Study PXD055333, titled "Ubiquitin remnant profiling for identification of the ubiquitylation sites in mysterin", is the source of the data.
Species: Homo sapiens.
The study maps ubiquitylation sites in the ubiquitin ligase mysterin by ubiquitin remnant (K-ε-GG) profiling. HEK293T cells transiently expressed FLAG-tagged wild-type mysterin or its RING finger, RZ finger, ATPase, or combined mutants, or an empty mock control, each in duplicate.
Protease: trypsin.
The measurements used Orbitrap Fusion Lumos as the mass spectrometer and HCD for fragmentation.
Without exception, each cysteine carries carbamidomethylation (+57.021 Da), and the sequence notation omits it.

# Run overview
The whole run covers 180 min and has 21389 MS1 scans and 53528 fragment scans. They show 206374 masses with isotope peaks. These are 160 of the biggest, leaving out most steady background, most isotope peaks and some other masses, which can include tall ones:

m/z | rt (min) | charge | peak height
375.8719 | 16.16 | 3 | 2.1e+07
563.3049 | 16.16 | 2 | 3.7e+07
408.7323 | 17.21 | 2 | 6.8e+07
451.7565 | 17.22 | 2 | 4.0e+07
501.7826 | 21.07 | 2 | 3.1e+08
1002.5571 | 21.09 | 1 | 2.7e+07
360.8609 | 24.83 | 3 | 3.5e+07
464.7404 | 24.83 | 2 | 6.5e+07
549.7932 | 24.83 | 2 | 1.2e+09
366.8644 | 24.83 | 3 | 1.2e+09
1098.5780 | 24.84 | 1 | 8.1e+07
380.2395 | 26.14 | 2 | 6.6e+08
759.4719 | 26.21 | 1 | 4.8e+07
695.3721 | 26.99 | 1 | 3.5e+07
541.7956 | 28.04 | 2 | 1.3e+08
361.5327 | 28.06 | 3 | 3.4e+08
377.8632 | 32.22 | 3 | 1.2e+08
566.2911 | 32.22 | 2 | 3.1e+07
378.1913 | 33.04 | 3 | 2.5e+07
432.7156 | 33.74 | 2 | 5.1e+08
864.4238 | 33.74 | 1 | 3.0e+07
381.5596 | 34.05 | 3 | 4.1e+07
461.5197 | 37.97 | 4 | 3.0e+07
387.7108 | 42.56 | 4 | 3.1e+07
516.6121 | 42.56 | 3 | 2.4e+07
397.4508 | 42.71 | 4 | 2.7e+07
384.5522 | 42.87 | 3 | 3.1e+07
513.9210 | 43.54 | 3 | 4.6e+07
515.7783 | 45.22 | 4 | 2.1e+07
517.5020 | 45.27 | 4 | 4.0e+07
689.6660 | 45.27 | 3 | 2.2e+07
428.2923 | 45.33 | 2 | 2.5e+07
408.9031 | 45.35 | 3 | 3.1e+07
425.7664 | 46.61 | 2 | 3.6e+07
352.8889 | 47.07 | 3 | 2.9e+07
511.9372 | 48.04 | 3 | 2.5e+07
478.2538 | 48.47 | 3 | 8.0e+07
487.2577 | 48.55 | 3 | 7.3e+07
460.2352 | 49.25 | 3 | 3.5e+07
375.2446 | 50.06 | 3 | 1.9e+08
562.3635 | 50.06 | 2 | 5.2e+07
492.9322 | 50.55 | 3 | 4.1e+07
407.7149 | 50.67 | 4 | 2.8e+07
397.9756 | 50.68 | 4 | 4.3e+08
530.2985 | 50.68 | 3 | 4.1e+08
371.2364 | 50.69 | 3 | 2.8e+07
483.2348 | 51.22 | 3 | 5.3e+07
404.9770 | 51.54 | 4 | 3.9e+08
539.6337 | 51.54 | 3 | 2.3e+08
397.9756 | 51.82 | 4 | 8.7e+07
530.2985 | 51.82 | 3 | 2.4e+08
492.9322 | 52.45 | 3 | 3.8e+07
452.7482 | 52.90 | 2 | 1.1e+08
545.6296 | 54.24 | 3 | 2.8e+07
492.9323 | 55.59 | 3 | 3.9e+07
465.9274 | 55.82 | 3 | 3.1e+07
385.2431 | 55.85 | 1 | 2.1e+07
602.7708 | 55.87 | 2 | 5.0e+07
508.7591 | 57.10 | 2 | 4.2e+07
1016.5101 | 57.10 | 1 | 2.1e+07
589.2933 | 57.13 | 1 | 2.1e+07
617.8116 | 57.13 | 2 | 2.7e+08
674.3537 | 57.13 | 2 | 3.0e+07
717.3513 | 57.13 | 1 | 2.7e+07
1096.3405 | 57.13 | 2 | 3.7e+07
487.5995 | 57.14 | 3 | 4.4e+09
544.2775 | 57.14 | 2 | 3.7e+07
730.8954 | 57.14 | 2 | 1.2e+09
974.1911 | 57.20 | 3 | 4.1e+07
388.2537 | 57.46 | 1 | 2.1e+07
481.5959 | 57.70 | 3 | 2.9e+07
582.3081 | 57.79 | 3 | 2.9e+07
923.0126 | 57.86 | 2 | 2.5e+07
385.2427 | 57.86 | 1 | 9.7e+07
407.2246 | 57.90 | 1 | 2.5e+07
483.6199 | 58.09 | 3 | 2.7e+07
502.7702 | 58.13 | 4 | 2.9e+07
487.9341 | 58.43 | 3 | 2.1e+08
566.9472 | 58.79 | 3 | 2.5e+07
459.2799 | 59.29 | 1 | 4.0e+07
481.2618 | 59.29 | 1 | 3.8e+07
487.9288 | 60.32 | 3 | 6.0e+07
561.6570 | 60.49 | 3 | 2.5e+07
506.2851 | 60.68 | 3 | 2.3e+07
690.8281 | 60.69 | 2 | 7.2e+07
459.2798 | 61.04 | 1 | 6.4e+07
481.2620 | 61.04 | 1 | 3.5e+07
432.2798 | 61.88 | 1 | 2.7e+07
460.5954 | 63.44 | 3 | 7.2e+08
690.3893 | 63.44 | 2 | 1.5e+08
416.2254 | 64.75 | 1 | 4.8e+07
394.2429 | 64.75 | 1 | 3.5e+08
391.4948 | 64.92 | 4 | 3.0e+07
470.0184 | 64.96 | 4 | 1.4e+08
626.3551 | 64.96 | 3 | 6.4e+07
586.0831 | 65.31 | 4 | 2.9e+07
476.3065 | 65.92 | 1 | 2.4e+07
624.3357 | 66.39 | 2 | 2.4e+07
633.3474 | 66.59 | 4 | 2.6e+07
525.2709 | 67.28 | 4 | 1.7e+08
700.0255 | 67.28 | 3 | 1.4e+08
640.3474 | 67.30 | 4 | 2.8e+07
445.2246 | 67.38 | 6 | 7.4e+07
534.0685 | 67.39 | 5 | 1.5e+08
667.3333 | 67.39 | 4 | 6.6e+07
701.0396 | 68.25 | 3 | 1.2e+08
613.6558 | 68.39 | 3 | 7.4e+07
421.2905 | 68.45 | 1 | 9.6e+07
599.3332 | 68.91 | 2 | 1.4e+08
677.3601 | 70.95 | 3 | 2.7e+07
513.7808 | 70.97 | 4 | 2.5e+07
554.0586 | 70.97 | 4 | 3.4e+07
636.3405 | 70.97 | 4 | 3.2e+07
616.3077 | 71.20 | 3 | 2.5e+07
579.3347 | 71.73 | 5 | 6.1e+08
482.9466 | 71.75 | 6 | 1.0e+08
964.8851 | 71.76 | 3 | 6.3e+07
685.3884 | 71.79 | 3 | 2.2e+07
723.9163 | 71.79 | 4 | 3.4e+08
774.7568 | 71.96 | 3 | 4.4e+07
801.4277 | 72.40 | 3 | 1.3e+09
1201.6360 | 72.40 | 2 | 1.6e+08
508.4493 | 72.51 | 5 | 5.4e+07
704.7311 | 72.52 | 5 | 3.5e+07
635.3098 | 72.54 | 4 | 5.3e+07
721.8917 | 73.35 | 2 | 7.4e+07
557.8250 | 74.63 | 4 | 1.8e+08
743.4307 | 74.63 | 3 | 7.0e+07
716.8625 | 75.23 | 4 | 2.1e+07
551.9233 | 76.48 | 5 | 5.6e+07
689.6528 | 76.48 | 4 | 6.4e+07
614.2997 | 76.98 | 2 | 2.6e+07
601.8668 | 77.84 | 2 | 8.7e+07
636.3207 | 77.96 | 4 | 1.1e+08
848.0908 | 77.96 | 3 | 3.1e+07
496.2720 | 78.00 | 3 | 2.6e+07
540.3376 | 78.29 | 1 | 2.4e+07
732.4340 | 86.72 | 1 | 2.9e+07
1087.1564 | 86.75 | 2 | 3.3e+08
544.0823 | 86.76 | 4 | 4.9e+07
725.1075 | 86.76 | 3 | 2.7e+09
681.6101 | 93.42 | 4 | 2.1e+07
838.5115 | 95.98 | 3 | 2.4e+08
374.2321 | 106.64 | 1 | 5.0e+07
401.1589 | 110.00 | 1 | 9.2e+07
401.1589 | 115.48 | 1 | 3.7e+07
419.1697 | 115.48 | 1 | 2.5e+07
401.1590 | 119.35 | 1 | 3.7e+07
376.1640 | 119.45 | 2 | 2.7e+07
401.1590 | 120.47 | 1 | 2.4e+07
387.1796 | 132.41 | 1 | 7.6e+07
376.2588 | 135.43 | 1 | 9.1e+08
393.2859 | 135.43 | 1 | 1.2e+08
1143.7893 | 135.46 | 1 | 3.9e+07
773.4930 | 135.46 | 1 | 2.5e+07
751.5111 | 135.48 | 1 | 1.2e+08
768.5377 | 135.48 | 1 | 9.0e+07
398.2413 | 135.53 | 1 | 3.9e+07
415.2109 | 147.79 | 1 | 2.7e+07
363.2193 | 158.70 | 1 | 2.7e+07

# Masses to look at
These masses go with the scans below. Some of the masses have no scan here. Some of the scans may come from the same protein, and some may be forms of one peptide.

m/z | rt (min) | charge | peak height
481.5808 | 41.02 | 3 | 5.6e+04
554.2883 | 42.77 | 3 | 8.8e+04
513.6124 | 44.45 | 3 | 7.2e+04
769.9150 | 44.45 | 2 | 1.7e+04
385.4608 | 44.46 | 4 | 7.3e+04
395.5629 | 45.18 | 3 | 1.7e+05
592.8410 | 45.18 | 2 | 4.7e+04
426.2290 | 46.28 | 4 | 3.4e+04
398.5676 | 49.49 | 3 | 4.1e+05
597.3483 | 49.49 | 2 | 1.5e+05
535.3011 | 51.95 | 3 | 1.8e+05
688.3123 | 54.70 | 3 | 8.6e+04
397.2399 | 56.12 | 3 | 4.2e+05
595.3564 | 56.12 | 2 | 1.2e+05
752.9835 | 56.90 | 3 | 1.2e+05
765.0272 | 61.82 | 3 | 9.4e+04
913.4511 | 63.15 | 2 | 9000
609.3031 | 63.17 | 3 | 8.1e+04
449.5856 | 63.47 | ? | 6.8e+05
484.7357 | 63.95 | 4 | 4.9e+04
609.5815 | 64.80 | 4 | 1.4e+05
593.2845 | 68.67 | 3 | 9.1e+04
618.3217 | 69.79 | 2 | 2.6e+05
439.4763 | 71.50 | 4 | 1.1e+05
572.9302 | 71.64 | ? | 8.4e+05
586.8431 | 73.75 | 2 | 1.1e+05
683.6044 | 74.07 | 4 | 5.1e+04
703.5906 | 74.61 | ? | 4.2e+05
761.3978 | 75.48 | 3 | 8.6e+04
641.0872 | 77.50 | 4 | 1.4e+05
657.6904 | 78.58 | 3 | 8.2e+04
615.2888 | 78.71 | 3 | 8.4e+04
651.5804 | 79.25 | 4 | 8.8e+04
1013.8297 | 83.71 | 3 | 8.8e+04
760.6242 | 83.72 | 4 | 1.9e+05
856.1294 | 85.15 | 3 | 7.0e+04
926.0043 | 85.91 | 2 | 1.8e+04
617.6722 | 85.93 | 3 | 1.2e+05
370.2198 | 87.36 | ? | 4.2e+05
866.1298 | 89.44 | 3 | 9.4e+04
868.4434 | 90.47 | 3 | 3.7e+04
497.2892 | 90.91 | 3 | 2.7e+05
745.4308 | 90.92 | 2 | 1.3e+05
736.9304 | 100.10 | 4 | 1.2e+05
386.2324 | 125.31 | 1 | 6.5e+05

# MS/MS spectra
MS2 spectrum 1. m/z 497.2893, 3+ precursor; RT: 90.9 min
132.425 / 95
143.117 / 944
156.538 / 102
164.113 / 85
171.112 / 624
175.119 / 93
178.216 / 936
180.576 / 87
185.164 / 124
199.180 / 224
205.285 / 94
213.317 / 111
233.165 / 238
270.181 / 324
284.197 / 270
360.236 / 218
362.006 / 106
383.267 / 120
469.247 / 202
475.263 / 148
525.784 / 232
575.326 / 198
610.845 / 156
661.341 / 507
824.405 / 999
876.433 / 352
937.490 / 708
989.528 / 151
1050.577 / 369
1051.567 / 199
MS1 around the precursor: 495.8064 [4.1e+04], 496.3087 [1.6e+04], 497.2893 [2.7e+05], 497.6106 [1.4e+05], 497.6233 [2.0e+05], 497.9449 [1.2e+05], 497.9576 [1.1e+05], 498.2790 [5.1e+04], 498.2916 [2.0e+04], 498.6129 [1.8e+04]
Identified fragments:
- y1 +R, 175.119
- y3 +GK, 360.236
- y4 +D, 475.263
- y5 +W, 661.341
- y6 +Y, 824.405
- y7 +L, 937.490
- y7^2, 469.247
- y8 +L, 1050.577
- y9^2 +V, 575.326
- y10^2 +A, 610.845
- b2 +GL, 171.112
- b3 +V, 270.181
- a2, 143.117
- int(LVA), 284.197
- int(LVAV), 383.267
Call: GLVAVLLYWDGKR, 0.99
Protein: Nuclear pore complex protein Nup205 (NUP205, Q92621)

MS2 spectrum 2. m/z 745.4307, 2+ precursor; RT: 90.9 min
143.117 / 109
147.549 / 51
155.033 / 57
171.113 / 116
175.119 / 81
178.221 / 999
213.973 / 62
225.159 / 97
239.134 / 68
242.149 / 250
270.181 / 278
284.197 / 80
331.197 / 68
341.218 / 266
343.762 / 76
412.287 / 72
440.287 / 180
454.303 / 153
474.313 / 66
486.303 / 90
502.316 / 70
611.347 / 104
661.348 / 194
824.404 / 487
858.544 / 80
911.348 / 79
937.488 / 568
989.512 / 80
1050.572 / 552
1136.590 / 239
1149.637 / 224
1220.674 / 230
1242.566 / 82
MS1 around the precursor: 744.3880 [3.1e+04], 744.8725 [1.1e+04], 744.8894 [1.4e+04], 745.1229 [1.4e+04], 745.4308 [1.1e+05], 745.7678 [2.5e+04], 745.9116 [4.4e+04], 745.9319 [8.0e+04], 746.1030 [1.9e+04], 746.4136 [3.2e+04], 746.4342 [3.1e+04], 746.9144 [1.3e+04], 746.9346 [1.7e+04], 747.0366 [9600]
Same neutral mass as scan 1, in a different charge state and at about the same time. The peaks in common include scan 1's b2, b3, y1, y5, y6, y7 and y8.
Identified fragments:
- y1 +R, 175.119
- y5, 661.348
- y6 +Y, 824.404
- y7 +L, 937.488
- y8 +L, 1050.572
- y9 +V, 1149.637
- y10 +A, 1220.674
- b2 +GL, 171.113
- b3 +V, 270.181
- b4 +A, 341.218
- b5 +V, 440.287
- a2, 143.117
- int(LVA), 284.197
Call: GLVAVLLYWDGKR, 0.99
Protein: Nuclear pore complex protein Nup205 (NUP205, Q92621)

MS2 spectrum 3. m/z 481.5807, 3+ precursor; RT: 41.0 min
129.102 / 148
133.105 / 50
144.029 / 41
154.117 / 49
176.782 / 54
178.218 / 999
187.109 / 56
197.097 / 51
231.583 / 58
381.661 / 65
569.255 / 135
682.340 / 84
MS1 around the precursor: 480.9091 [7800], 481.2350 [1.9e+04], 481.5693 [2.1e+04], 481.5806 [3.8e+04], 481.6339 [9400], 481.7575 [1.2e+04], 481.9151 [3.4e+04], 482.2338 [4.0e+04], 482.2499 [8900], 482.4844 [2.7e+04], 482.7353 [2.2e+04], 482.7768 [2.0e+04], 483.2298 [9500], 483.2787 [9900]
Identified fragments:
- y5, 569.255
- y6 +L, 682.340
- y1-H2O, 129.102
Call: FKGDK(gg)ALDGYSK, 0.35; or FK(gg)GDKALDGYSK, 0.20
Same sequence; the site is what is uncertain.
Protein: AP-2 complex subunit alpha-2 (AP2A2, O94973) (or a close relative), if the peptide is right

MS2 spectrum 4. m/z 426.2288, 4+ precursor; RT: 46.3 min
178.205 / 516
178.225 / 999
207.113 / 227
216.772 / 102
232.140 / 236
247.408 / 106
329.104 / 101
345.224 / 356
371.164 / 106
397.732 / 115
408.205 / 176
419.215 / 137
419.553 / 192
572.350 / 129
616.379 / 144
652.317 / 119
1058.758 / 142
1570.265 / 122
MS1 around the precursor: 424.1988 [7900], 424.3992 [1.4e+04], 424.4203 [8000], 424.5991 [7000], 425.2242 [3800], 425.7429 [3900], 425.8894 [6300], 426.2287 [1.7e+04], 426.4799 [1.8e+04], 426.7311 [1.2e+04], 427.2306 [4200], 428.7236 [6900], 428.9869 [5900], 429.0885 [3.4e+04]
Identified fragments:
- y2 +GR, 232.140
- y3 +L, 345.224
- y6 +GGL, 572.350
Call: QVHAHWEK(gg)GGLLGR, 0.60
Protein: Putative ATP-dependent DNA helicase DDX12 (DDX12P, Q92771) (or a close relative), if the peptide is right

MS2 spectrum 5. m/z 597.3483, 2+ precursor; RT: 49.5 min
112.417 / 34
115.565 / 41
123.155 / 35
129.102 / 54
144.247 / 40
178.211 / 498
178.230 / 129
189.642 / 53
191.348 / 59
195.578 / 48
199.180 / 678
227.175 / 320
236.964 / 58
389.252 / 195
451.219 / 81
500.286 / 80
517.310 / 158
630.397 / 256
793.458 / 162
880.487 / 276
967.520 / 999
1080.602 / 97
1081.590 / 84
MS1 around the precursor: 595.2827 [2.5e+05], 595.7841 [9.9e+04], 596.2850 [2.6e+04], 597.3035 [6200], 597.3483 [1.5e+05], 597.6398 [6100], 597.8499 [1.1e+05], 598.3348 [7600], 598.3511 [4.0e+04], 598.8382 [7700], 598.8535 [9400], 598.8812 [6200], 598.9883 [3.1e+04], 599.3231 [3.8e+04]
Identified fragments:
- y2 +K(gg)K, 389.252
- y3 +Q, 517.310
- y4 +L, 630.397
- y5 +Y, 793.458
- y6 +S, 880.487
- y7 +S, 967.520
- y8 +L, 1080.602
- b2 +LL, 227.175
- y1-H2O, 129.102
- y3-NH3, 500.286
- a2, 199.180
- int(LSSY), 451.219
Call: LLSSYLQK(gg)K, 0.98
Protein: Thymidylate kinase (DTYMK, P23919)

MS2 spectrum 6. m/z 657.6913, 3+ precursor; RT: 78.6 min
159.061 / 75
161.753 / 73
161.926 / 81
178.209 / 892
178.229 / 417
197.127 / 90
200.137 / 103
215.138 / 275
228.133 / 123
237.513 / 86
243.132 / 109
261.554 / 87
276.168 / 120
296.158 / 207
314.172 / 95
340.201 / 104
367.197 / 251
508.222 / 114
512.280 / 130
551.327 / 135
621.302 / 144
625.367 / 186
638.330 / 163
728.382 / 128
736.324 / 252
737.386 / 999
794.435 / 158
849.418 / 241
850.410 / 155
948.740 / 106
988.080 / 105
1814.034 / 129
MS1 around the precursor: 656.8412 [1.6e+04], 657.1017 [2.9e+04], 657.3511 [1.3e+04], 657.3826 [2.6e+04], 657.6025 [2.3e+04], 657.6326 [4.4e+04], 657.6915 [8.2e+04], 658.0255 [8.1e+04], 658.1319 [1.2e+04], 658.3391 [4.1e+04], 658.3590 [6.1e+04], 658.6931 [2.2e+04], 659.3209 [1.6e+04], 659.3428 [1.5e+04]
Identified fragments:
- y4, 508.222
- y5 +L, 621.302
- y6 +D, 736.324
- y7 +L, 849.418
- y12^2, 737.386
- b2 +EL, 243.132
- b3 +A, 314.172
- y12-H2O^2, 728.382
- b3-H2O, 296.158
- b4-H2O, 367.197
- a2, 215.138
- int(PK(gg)), 340.201
- int(PK(gg)AT), 512.280
- int(PK(gg)ATI), 625.367
Call: ELAALPK(gg)ATILDLSCNK, 0.90
Protein: Leucine-rich repeat-containing protein 59 (LRRC59, Q96AG4)

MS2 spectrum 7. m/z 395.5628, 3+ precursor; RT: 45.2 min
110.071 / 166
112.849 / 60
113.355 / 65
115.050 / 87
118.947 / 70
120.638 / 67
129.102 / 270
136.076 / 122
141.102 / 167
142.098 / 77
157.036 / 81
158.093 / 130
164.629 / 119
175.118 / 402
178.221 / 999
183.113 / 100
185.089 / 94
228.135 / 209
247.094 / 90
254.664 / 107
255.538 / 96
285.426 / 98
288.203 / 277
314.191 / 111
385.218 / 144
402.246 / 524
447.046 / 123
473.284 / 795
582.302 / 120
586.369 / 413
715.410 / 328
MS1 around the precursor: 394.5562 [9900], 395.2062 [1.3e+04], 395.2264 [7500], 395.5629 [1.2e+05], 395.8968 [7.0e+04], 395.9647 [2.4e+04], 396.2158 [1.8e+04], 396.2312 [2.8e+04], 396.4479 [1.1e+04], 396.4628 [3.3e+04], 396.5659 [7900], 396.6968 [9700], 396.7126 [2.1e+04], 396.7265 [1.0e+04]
Identified fragments:
- y1 +R, 175.118
- y2 +I, 288.203
- y3 +N, 402.246
- y4 +A, 473.284
- y5 +L, 586.369
- y6 +E, 715.410
- b2 +IN, 228.135
- y1-NH3, 158.093
- y3-NH3, 385.218
Call: INK(gg)ELANIR, 0.99
Protein: AP-2 complex subunit alpha-2 (AP2A2, O94973) (or a close relative)

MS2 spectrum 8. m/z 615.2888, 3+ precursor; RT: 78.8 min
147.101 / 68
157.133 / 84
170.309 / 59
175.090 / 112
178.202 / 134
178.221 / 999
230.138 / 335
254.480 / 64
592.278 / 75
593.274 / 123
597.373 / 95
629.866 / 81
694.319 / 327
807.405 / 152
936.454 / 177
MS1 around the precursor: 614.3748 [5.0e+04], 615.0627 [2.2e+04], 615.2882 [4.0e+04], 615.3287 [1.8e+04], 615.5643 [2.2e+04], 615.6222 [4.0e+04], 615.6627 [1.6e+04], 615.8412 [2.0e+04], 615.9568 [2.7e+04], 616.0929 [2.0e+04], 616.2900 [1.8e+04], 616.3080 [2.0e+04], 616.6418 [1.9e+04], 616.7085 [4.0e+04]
Identified fragments:
- y5, 593.274
- y6 +T, 694.319
- y7 +I, 807.405
- y8 +E, 936.454
- a2, 175.090
Call: AMMNAFK(gg)EITTMADR, 0.90
Protein: Transcription initiation factor IIB (GTF2B, Q00403)

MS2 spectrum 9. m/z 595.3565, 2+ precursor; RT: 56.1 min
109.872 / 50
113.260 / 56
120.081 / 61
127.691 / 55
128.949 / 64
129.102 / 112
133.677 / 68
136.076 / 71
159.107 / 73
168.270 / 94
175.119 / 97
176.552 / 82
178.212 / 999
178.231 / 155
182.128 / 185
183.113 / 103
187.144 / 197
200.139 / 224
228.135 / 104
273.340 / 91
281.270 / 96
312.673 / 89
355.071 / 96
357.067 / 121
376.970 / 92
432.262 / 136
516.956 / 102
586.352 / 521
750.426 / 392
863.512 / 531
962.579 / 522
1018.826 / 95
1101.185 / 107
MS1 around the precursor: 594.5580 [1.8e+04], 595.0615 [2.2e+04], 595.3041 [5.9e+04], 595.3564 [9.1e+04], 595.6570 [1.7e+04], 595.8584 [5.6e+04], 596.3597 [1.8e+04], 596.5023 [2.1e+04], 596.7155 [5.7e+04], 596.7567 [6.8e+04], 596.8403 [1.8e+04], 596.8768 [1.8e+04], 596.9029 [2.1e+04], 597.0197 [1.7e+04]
Identified fragments:
- y1 +R, 175.119
- y5, 750.426
- y6 +L, 863.512
- y6^2, 432.262
- y7 +V, 962.579
- b2 +QV, 228.135
- a2, 200.139
- precursor-H2O^2, 586.352
- immonium F, 120.081
Call: QVVLSK(gg)FVR, 0.98
Protein: Nuclear pore complex protein Nup205 (NUP205, Q92621)

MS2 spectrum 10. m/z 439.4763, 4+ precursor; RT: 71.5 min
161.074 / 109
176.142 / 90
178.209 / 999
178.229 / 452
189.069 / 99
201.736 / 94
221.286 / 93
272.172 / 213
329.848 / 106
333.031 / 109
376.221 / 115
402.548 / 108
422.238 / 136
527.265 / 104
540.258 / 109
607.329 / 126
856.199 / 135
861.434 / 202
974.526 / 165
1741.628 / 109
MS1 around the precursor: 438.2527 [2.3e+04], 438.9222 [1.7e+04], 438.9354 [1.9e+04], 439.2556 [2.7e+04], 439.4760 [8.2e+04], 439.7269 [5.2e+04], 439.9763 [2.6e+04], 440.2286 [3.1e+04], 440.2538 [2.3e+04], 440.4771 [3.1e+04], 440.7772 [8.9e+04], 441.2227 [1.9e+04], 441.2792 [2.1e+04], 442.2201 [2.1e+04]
Identified fragments:
- y4, 540.258
- y7 +HAL, 861.434
- y8 +L, 974.526
Call: VGMEINHLHALFMSR, 0.60
Protein: SEC23-interacting protein (SEC23IP, Q9Y6Y8), if the peptide is right

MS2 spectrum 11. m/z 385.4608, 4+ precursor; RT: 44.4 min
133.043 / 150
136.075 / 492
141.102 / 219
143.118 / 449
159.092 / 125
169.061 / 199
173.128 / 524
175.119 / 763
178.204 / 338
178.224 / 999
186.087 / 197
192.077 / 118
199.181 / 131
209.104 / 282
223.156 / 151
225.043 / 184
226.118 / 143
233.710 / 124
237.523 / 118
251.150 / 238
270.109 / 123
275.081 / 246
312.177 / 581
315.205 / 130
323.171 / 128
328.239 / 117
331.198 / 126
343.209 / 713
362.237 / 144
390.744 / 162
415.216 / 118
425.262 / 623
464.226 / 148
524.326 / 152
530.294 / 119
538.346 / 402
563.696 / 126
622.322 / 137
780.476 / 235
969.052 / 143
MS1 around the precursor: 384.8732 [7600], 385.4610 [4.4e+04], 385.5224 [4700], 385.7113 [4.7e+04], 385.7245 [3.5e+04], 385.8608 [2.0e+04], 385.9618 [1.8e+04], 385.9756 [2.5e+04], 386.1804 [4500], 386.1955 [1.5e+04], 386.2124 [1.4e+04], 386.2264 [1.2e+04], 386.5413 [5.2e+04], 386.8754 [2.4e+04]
Identified fragments:
- y1 +R, 175.119
- y2 +H, 312.177
- y3 +L, 425.262
- y4 +L, 538.346
- y5 +K(gg), 780.476
- y5^2, 390.744
- b2 +GQ, 186.087
- b2-NH3, 169.061
- b3-NH3, 270.109
- immonium C(cam), 133.043
Call: GQTVCNVK(gg)LLHR, 0.99
Protein: Nuclear pore complex protein Nup205 (NUP205, Q92621)

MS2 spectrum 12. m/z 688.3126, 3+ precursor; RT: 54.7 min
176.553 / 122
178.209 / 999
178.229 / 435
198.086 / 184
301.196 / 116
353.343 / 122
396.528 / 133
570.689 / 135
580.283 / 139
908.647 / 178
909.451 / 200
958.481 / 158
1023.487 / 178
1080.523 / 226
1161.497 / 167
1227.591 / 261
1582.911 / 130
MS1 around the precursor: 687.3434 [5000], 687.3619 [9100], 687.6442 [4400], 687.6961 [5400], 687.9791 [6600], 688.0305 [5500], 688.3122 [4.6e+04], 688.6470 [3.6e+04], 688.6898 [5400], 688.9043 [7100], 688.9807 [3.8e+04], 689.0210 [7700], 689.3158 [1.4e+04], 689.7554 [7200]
Identified fragments:
- y4, 580.283
- y6 +SK(gg), 909.451
- y7 +N, 1023.487
- y8 +G, 1080.523
- y9 +F, 1227.591
- b3-H2O, 198.086
Call: GTGAASFDEFGNSK(gg)YQNR, 0.90
Protein: Transcription initiation factor IIB (GTF2B, Q00403)

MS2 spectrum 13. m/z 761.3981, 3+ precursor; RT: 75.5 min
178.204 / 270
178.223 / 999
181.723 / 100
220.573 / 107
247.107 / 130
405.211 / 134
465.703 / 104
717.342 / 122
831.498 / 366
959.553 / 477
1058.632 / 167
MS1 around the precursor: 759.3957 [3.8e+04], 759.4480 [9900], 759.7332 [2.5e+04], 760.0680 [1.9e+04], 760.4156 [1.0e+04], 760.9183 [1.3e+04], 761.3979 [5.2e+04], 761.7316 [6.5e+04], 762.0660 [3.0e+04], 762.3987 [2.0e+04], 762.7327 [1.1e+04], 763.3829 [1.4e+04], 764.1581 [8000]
Identified fragments:
- y3 +TER, 405.211
- y7, 831.498
- y8 +Q, 959.553
- y9 +V, 1058.632
- b11-H2O^2, 717.342
Call: QYFQTAEK(gg)NVQLSLLTER, 0.60
Protein: Double-strand break repair protein MRE11 (MRE11, P49959), if the peptide is right

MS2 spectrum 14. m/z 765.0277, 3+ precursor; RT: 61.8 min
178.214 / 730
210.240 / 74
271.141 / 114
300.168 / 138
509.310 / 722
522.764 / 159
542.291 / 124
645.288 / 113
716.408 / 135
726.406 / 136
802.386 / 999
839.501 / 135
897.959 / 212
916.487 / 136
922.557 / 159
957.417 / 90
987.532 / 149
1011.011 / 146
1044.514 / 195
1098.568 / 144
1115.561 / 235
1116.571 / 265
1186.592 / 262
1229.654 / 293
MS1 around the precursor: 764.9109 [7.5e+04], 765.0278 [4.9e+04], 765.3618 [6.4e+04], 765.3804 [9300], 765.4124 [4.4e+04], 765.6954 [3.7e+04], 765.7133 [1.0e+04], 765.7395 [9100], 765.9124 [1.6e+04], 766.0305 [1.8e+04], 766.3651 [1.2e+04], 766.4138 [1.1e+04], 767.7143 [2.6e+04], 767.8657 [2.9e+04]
Identified fragments:
- y6, 802.386
- y7 +K(gg), 1044.514
- y7^2, 522.764
- y8 +A, 1115.561
- y9 +A, 1186.592
- b5-H2O, 645.288
- y8+i, 1116.571
Call: ELEQYGQCVAAK(gg)PESWQR, 0.60
Protein: Coiled-coil-helix-coiled-coil-helix domain-containing protein 5 (CHCHD5, Q9BSY4), if the peptide is right

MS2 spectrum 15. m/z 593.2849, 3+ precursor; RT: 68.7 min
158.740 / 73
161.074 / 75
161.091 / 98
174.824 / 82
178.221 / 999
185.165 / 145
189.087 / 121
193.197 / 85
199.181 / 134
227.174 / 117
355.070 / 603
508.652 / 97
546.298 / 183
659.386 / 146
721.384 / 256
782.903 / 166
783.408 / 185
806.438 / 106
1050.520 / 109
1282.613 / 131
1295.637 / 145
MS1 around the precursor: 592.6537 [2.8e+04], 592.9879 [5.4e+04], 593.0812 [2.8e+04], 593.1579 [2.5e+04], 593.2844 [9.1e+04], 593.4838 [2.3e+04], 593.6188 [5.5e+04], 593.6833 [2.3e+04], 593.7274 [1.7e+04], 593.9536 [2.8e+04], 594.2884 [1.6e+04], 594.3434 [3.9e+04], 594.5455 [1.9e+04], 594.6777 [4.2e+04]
Identified fragments:
- y3 +EK(gg)R, 546.298
- y4 +I, 659.386
- y5 +F, 806.438
- y7 +DE, 1050.520
- y10 +GTS, 1295.637
- b2 +ST, 189.087
- a2, 161.091
Call: STFFGTSDEFIEK(gg)R, 0.90
Protein: Sorting nexin-11 (SNX11, Q9Y5W9)

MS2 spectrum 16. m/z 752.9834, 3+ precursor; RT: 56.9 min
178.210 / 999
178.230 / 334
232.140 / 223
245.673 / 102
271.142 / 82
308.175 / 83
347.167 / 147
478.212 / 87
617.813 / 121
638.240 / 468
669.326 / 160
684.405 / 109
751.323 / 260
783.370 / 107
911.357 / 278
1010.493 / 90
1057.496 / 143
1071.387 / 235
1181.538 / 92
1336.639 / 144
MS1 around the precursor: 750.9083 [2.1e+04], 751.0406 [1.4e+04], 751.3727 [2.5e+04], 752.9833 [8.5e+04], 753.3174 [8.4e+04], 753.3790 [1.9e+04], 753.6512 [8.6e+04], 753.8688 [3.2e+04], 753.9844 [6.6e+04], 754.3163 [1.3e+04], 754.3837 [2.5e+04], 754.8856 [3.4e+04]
Identified fragments:
- y2 +GR, 232.140
- y3 +D, 347.167
- y4 +M, 478.212
- y5 +C, 638.240
- y6 +I, 751.323
- y7 +C, 911.357
- y8 +C, 1071.387
- b5, 684.405
Call: VK(gg)QLTDEEECCICMDGR, 0.99
Protein: RING finger protein 141 (RNF141, Q8WVD5)

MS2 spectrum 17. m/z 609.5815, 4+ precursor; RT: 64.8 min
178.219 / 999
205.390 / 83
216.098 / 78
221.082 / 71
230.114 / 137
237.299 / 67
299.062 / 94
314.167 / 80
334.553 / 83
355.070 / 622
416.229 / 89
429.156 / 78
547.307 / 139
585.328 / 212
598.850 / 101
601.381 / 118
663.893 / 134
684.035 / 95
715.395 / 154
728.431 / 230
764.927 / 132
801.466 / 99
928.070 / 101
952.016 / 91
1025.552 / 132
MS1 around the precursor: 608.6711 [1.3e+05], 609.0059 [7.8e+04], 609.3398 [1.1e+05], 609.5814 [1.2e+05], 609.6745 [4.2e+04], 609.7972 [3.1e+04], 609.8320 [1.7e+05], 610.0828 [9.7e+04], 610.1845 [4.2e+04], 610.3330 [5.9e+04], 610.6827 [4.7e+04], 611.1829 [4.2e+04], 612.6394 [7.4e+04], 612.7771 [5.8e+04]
Identified fragments:
- y6, 728.431
- y11^2, 663.893
- y15^2, 952.016
- y16^2 +F, 1025.552
- y16^3, 684.035
Call: GVTQFGNK(gg)YIQQTKPLTLER, 0.55; or GVTQFGNKYIQQTK(gg)PLTLER, 0.05
Same sequence; the site is what is uncertain.
Protein: Cleavage and polyadenylation specificity factor subunit 5 (NUDT21, O43809), if the peptide is right

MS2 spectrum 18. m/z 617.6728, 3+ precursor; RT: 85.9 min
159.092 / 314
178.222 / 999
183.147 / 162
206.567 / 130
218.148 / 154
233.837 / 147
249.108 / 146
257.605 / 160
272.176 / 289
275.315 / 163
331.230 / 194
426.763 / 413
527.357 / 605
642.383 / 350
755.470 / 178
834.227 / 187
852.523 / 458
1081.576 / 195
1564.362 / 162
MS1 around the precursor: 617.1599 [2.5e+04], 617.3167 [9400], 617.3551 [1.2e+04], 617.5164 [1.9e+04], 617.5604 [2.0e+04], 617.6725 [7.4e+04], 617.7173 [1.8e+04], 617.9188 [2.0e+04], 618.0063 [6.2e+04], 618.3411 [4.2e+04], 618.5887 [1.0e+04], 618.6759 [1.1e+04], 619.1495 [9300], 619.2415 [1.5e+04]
Identified fragments:
- y2 +AK, 218.148
- y3 +L, 331.230
- y5 +PV, 527.357
- y6 +D, 642.383
- y7 +L, 755.470
- y8 +P, 852.523
- y8^2, 426.763
- y10 +DN, 1081.576
- a2, 272.176
- immonium W, 159.092
Call: WLDLK(gg)DNPLDPVLAK, 0.99
Protein: Leucine-rich repeat-containing protein 59 (LRRC59, Q96AG4)

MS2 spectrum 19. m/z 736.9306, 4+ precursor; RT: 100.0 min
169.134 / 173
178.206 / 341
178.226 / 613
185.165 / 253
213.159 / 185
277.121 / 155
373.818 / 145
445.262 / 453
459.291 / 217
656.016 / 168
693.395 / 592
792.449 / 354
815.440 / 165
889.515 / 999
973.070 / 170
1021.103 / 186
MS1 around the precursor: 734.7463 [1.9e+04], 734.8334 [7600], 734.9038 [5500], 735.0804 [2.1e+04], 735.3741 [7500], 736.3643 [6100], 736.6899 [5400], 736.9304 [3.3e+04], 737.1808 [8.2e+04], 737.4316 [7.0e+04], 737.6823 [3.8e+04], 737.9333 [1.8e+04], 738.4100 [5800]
Identified fragments:
- y4, 459.291
- y6 +SF, 693.395
- y7 +V, 792.449
- y8 +P, 889.515
- y8^2, 445.262
- b2 +LV, 213.159
- a2, 185.165
Call: LVNLQHLDLLNNK(gg)LVTLPVSFAQLK, 0.60
Protein: Leucine-rich repeat-containing protein 59 (LRRC59, Q96AG4), if the peptide is right

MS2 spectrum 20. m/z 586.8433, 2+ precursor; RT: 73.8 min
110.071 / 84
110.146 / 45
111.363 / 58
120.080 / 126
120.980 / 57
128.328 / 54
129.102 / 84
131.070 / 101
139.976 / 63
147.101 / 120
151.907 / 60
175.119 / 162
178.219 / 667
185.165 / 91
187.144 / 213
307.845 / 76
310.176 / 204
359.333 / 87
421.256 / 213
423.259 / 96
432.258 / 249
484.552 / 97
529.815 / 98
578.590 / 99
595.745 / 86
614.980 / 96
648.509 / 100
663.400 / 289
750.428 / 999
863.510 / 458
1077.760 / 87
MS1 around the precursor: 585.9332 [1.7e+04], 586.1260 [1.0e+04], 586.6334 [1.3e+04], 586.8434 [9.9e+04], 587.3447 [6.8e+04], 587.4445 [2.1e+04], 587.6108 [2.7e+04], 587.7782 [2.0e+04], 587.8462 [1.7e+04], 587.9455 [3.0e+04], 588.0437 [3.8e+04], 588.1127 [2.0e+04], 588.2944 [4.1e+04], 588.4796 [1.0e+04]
Against scan 9, the neutral mass is about 17.03 Da lighter. Recurring here: scan 9's y1, y5, y6 and y6^2.
Identified fragments:
- y1 +R, 175.119
- y3 +FV, 421.256
- y4 +K(gg), 663.400
- y5 +S, 750.428
- y6 +L, 863.510
- y6^2, 432.258
- b3 +(pyro)-QVV, 310.176
- b4 +L, 423.259
- immonium F, 120.080
Call: (pyro)-QVVLSK(gg)FVR, 0.99
Protein: Nuclear pore complex protein Nup205 (NUP205, Q92621)

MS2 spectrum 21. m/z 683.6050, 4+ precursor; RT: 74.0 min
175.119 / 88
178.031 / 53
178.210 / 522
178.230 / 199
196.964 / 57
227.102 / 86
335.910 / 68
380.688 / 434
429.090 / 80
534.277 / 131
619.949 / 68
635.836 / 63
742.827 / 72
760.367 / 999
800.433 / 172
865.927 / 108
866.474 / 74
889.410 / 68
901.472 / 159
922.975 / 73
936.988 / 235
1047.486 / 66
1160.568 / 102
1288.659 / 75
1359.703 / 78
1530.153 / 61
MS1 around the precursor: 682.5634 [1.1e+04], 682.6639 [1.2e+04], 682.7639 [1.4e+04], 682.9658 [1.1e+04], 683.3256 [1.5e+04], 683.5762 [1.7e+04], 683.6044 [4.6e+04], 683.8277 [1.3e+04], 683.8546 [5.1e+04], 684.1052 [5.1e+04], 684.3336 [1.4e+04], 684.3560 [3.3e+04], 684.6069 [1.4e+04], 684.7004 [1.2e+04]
Identified fragments:
- y1 +R, 175.119
- y4 +IMD, 534.277
- y6 +PE, 760.367
- y6^2, 380.688
- b9, 1047.486
- b10 +L, 1160.568
- b11 +K, 1288.659
- b14^2 +PTL, 800.433
- b16^2 +MA, 901.472
- b17^2 +A, 936.988
- b11-H2O^2, 635.836
- int(PE), 227.102
Call: KGSK(gg)GDCTVLKPTLMAAVPEIMDR, 0.45; or K(gg)GSKGDCTVLKPTLMAAVPEIMDR, 0.40
Same sequence; the site is what is uncertain.
Protein: Long-chain-fatty-acid--CoA ligase 4 (ACSL4, O60488)

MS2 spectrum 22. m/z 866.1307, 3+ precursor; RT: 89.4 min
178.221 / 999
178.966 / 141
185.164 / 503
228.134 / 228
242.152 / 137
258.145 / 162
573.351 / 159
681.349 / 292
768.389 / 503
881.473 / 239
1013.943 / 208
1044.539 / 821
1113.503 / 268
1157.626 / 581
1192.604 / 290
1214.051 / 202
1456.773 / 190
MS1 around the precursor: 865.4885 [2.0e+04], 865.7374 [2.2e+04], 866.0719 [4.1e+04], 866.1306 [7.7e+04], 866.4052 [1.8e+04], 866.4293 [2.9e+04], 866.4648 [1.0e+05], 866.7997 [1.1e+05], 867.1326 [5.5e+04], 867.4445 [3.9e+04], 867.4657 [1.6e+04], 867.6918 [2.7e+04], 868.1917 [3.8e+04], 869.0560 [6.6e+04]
Identified fragments:
- y6, 681.349
- y7 +S, 768.389
- y8 +L, 881.473
- y9 +Y, 1044.539
- y10 +L, 1157.626
- y12 +WL, 1456.773
- y19^2, 1192.604
- a2, 185.164
Call: IVSVDK(gg)QQQWLLYLSNSGYLK, 0.90
Protein: Nuclear pore complex protein Nup205 (NUP205, Q92621)

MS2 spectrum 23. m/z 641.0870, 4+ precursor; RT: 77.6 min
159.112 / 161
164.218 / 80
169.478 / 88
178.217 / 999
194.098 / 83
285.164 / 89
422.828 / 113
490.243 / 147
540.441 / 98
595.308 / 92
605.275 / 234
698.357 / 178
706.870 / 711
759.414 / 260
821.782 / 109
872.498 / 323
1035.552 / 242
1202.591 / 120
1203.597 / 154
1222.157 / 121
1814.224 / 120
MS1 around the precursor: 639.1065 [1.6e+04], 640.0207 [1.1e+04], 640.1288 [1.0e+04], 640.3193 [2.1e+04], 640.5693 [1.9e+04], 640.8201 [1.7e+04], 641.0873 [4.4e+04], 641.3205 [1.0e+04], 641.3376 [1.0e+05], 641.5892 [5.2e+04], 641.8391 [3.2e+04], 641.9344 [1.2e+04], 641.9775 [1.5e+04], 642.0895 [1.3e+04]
Identified fragments:
- y3 +WER, 490.243
- y4 +D, 605.275
- y8, 1202.591
- y10^2 +PL, 706.870
- b7, 759.414
- b8 +L, 872.498
- b9 +Y, 1035.552
- y10-NH3^2, 698.357
- b6-NH3, 595.308
- a2, 159.112
- y8+i, 1203.597
Call: SVTRPAFLYNPLNK(gg)QIDWER, 0.90
Protein: UPF0690 protein C1orf52 (C1orf52, Q8N6N3)

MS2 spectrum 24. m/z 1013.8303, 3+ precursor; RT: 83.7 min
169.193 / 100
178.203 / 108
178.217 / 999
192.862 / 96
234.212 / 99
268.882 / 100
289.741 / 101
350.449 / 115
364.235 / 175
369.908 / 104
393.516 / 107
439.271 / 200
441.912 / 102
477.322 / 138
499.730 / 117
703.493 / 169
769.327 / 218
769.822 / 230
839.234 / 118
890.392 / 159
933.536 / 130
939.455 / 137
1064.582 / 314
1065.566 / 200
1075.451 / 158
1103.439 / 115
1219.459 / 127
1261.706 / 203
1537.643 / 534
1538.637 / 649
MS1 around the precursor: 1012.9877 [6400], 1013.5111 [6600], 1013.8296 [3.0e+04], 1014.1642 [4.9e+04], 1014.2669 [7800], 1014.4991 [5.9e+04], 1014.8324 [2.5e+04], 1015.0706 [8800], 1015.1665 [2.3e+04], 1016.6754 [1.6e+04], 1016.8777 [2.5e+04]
Identified fragments:
- y10, 1075.451
- y14, 1537.643
- y14^2, 769.327
- y15^2 +K(gg), 890.392
- b3 +LLH, 364.235
- b4 +L, 477.322
- b6 +LL, 703.493
- b8 +DD, 933.536
- b9 +M, 1064.582
- y14^2+i, 769.822
- y14+i, 1538.637
Call: LLHLLLDDMPVK(gg)PYSDGEGGIEDENR, 0.90
Protein: Nuclear pore complex protein Nup205 (NUP205, Q92621)

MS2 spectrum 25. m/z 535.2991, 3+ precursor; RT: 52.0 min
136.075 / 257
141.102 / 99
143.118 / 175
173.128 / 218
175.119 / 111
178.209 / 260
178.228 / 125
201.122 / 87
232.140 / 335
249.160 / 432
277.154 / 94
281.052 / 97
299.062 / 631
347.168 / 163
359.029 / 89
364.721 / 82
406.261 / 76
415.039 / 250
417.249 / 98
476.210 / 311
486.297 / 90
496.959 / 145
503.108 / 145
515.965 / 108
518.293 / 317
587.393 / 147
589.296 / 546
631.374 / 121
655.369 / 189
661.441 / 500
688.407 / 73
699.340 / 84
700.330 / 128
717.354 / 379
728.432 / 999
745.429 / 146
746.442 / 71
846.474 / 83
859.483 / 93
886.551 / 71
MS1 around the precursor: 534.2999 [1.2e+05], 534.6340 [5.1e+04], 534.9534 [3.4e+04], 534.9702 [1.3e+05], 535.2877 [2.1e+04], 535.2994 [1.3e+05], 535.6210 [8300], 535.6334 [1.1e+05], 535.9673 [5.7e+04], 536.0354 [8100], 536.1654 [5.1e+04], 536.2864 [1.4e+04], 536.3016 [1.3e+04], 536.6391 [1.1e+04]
Identified fragments:
- y1 +R, 175.119
- y3 +LE, 417.249
- y4 +T, 518.293
- y5 +L, 631.374
- y6 +P, 728.432
- y6^2, 364.721
- b2 +YI, 277.154
- y10-H2O^2, 655.369
- a2, 249.160
- immonium Y, 136.075
Call: YIQQTK(gg)PLTLER, 0.99
Protein: Cleavage and polyadenylation specificity factor subunit 5 (NUDT21, O43809)

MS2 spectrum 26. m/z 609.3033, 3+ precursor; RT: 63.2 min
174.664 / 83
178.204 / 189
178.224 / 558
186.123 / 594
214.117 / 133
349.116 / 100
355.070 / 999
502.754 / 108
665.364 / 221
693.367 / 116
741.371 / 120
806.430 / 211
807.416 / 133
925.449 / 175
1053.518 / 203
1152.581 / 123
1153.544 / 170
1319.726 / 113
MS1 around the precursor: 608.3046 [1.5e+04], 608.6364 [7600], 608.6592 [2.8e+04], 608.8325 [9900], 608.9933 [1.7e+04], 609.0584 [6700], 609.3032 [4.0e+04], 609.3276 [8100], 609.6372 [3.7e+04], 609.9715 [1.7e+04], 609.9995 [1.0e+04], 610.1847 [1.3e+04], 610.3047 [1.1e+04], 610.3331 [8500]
Identified fragments:
- y5, 665.364
- y7 +EM, 925.449
- y8 +Q, 1053.518
- y9 +V, 1152.581
- y11^2 +SK(gg), 741.371
- b2 +NV, 214.117
- a2, 186.123
Call: NVMSK(gg)VQEMNYIQK, 0.90
Protein: Long-chain-fatty-acid--CoA ligase 4 (ACSL4, O60488)

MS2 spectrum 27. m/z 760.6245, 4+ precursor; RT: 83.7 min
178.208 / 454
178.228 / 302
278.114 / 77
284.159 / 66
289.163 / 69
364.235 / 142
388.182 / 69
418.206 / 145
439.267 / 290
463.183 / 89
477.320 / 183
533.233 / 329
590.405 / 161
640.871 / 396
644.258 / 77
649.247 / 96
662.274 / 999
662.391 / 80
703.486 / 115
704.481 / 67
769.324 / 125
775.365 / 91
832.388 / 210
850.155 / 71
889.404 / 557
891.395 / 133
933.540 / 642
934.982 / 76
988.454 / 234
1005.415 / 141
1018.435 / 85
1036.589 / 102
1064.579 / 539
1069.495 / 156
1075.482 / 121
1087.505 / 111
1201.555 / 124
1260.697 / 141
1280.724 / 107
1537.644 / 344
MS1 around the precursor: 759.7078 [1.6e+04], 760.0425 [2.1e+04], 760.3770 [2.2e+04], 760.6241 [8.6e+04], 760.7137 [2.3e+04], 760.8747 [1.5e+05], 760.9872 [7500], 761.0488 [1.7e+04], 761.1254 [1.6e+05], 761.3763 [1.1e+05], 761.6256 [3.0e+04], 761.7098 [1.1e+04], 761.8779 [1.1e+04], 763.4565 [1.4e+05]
The same neutral mass as scan 24, at another charge and at about the same time. The peaks in common include that scan's b3, b4, b6, b8, b9, y14 and y14^2.
Identified fragments:
- y2 +NR, 289.163
- y3 +E, 418.206
- y4 +D, 533.233
- y5 +E, 662.274
- y6 +I, 775.365
- y6^2, 388.182
- y7 +G, 832.388
- y8 +G, 889.404
- y9 +E, 1018.435
- y10 +G, 1075.482
- y14, 1537.644
- y14^2, 769.324
- y17^2 +PVK(gg), 988.454
- b3 +LLH, 364.235
- b4 +L, 477.320
- b5 +L, 590.405
- b6 +L, 703.486
- b8 +DD, 933.540
- b9 +M, 1064.579
- b11 +PV, 1260.697
- y5-H2O, 644.258
- a9, 1036.589
- int(PVK(gg)), 439.267
- int(PYSD), 463.183
- int(PYSDGE), 649.247
Call: LLHLLLDDMPVK(gg)PYSDGEGGIEDENR, 0.99
Protein: Nuclear pore complex protein Nup205 (NUP205, Q92621)

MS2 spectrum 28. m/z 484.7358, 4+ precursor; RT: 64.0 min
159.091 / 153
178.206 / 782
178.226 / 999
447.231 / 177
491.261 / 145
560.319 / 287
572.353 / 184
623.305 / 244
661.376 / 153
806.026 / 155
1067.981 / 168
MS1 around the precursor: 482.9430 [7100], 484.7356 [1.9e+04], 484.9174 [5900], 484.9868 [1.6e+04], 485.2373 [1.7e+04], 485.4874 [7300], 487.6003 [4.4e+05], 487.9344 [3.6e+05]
Identified fragments:
- y3 +NWK, 447.231
- y4 +L, 560.319
- y5 +T, 661.376
- immonium W, 159.091
Call: CFHQLMK(gg)DTTLNWK, 0.60
Protein: Thymidylate kinase (DTYMK, P23919), if the peptide is right

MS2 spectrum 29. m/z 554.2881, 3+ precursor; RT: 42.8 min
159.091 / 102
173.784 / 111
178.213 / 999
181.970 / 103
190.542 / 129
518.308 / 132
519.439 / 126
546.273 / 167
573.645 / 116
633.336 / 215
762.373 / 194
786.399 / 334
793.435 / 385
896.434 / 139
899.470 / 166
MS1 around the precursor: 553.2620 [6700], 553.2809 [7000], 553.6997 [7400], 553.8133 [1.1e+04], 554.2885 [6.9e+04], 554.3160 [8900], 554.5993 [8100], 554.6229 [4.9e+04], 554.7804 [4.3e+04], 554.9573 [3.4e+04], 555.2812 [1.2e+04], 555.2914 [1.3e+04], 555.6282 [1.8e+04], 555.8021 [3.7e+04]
Identified fragments:
- y3 +TK(gg)R, 518.308
- y4 +D, 633.336
- y5 +E, 762.373
- y8^2 +TDL, 546.273
- b8, 786.399
- b9 +L, 899.470
Call: KGPSTVTDLEDTK(gg)R, 0.90
Protein: AP-2 complex subunit alpha-2 (AP2A2, O94973)

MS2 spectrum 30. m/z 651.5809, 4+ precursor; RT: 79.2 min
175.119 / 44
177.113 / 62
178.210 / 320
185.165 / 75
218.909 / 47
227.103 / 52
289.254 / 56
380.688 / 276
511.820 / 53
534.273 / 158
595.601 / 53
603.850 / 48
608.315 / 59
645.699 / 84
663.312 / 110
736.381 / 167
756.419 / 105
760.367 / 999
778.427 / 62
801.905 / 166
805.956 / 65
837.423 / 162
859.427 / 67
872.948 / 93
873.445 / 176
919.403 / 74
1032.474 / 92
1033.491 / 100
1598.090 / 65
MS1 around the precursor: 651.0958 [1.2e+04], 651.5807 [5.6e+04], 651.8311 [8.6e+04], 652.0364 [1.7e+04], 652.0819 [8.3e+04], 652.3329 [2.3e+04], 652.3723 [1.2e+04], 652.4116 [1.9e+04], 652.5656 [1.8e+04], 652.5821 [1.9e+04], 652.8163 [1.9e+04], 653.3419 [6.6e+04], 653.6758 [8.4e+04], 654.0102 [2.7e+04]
Identified fragments:
- y1 +R, 175.119
- y4 +IMD, 534.273
- y5 +E, 663.312
- y6 +P, 760.367
- y6^2, 380.688
- y7 +V, 859.427
- b8, 919.403
- b9 +L, 1032.474
- b13^2, 736.381
- b14^2 +M, 801.905
- b15^2 +A, 837.423
- b16^2 +A, 872.948
- int(PE), 227.103
- b16^2+i, 873.445
Call: GSK(gg)GDCTVLKPTLMAAVPEIMDR, 0.80; or GSKGDCTVLK(gg)PTLMAAVPEIMDR, 0.10
Same sequence; the site is what is uncertain.
Protein: Long-chain-fatty-acid--CoA ligase 4 (ACSL4, O60488)

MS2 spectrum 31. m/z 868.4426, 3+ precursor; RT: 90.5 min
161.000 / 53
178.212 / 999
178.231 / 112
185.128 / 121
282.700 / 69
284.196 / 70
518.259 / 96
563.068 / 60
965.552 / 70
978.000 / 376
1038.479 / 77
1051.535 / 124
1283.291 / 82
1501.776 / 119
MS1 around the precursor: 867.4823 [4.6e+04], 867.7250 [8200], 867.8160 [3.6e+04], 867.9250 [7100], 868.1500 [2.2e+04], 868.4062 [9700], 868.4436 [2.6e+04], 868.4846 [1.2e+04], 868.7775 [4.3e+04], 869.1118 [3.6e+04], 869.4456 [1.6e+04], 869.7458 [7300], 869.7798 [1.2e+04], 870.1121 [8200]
Identified fragments:
- y4, 518.259
- y12, 1501.776
- y17^2, 978.000
- y18^2 +F, 1051.535
- b2 +IA, 185.128
- b3 +V, 284.196
Call: IAVMSFPAEGVESALK(gg)NNIEDVR, 0.90
Protein: Cyclin-G-associated kinase (GAK, O14976)

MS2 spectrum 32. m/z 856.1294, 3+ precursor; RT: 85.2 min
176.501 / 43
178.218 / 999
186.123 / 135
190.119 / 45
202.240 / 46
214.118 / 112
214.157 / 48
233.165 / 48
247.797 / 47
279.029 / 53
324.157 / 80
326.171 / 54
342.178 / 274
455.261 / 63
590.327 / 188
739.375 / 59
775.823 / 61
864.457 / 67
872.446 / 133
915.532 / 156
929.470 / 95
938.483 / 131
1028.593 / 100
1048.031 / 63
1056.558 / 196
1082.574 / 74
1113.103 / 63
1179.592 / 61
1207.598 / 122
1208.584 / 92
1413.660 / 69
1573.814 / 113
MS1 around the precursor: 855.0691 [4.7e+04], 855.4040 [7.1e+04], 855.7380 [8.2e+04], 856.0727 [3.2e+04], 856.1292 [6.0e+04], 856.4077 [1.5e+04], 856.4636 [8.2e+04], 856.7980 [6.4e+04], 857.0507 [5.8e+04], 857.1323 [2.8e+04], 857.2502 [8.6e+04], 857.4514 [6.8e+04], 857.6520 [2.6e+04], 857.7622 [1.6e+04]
Identified fragments:
- y7, 915.532
- y8 +L, 1028.593
- y18^2, 1056.558
- y19^2 +L, 1113.103
- b2 +NV, 214.118
- b3 +Q, 342.178
- b4 +L, 455.261
- y18-NH3^2, 1048.031
- b8-NH3, 864.457
- a2, 186.123
- int(PEV), 326.171
Call: NVQLPEVTINEETALAEVNLK(gg)K, 0.55; or NVQLPEVTINEETALAEVNLKK(gg), 0.05
Same sequence; the site is what is uncertain.
Protein: Exosome complex component RRP43 (EXOSC8, Q96B26), if the peptide is right

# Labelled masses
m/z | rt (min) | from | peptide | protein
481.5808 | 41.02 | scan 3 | FKGDK(gg)ALDGYSK (only a guess) | AP2A2 (or a close relative), if the peptide is right
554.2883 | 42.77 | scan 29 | KGPSTVTDLEDTK(gg)R | AP2A2
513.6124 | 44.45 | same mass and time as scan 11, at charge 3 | GQTVCNVK(gg)LLHR | NUP205
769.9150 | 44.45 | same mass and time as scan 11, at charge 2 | GQTVCNVK(gg)LLHR | NUP205
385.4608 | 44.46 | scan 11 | GQTVCNVK(gg)LLHR | NUP205
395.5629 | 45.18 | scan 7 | INK(gg)ELANIR | AP2A2 (or a close relative)
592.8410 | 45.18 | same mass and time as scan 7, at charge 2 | INK(gg)ELANIR | AP2A2 (or a close relative)
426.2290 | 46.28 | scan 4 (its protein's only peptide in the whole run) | QVHAHWEK(gg)GGLLGR (uncertain) | DDX12P (or a close relative), if the peptide is right (rests on one peptide)
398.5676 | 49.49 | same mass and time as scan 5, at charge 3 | LLSSYLQK(gg)K | DTYMK
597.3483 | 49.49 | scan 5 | LLSSYLQK(gg)K | DTYMK
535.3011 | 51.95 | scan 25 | YIQQTK(gg)PLTLER | NUDT21
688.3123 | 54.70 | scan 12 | GTGAASFDEFGNSK(gg)YQNR | GTF2B
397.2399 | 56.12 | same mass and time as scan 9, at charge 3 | QVVLSK(gg)FVR | NUP205
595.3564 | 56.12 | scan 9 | QVVLSK(gg)FVR | NUP205
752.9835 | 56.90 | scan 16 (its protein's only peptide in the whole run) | VK(gg)QLTDEEECCICMDGR | RNF141 (rests on one peptide)
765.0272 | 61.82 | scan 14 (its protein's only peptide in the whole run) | ELEQYGQCVAAK(gg)PESWQR (uncertain) | CHCHD5, if the peptide is right (rests on one peptide)
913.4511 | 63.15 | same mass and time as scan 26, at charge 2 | NVMSK(gg)VQEMNYIQK | ACSL4
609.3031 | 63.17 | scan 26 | NVMSK(gg)VQEMNYIQK | ACSL4
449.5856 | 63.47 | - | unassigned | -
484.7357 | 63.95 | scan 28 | CFHQLMK(gg)DTTLNWK (uncertain) | DTYMK, if the peptide is right
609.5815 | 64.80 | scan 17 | GVTQFGNK(gg)YIQQTKPLTLER (uncertain) | NUDT21, if the peptide is right
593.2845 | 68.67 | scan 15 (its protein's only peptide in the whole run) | STFFGTSDEFIEK(gg)R | SNX11 (rests on one peptide)
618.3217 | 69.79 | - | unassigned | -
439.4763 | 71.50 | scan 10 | VGMEINHLHALFMSR (uncertain) | SEC23IP, if the peptide is right
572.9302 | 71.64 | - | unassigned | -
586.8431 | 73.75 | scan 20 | (pyro)-QVVLSK(gg)FVR | NUP205
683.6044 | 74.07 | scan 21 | KGSK(gg)GDCTVLKPTLMAAVPEIMDR (site uncertain) | ACSL4
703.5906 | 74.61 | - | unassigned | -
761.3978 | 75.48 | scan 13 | QYFQTAEK(gg)NVQLSLLTER (uncertain) | MRE11, if the peptide is right
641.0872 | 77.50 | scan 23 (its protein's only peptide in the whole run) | SVTRPAFLYNPLNK(gg)QIDWER | C1orf52 (rests on one peptide)
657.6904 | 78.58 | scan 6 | ELAALPK(gg)ATILDLSCNK | LRRC59
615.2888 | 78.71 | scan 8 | AMMNAFK(gg)EITTMADR | GTF2B
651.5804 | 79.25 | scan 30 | GSK(gg)GDCTVLKPTLMAAVPEIMDR (site uncertain) | ACSL4
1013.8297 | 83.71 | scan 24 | LLHLLLDDMPVK(gg)PYSDGEGGIEDENR | NUP205
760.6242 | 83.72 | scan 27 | LLHLLLDDMPVK(gg)PYSDGEGGIEDENR | NUP205
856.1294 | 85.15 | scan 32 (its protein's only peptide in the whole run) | NVQLPEVTINEETALAEVNLK(gg)K (uncertain) | EXOSC8, if the peptide is right (rests on one peptide)
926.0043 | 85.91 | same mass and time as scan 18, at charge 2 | WLDLK(gg)DNPLDPVLAK | LRRC59
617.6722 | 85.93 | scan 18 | WLDLK(gg)DNPLDPVLAK | LRRC59
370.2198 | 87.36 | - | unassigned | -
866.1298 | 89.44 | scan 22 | IVSVDK(gg)QQQWLLYLSNSGYLK | NUP205
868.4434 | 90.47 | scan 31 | IAVMSFPAEGVESALK(gg)NNIEDVR | GAK
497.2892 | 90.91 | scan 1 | GLVAVLLYWDGKR | NUP205
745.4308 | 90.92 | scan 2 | GLVAVLLYWDGKR | NUP205
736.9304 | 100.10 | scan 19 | LVNLQHLDLLNNK(gg)LVTLPVSFAQLK (uncertain) | LRRC59, if the peptide is right
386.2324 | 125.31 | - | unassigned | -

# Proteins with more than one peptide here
- Scans 1, 2, 9, 11, 20, 22, 24 and 27: 5 peptides of Nuclear pore complex protein Nup205 (NUP205, Q92621). These scans cover residues 128-140, 491-499, 1139-1164, 1223-1234 and 1503-1523 of its 2012 residues.
- Scans 6 and 18: 2 peptides of Leucine-rich repeat-containing protein 59 (LRRC59, Q96AG4). These scans cover residues 34-50 and 112-126 of its 307 residues. Scan 19 may belong here too.
- Scans 7 and 29: 2 peptides of AP-2 complex subunit alpha-2 (AP2A2, O94973). These scans cover residues 33-41 and 619-632 of its 939 residues. 1 of the peptides could also come from a close relative. Scan 3 may belong here too.
- Scans 8 and 12: 2 peptides of Transcription initiation factor IIB (GTF2B, Q00403). These scans cover residues 87-104 and 113-127 of its 316 residues.
- Scans 21, 26 and 30: 3 peptides of Long-chain-fatty-acid--CoA ligase 4 (ACSL4, O60488). These scans cover residues 357-380 and 384-397 of its 711 residues.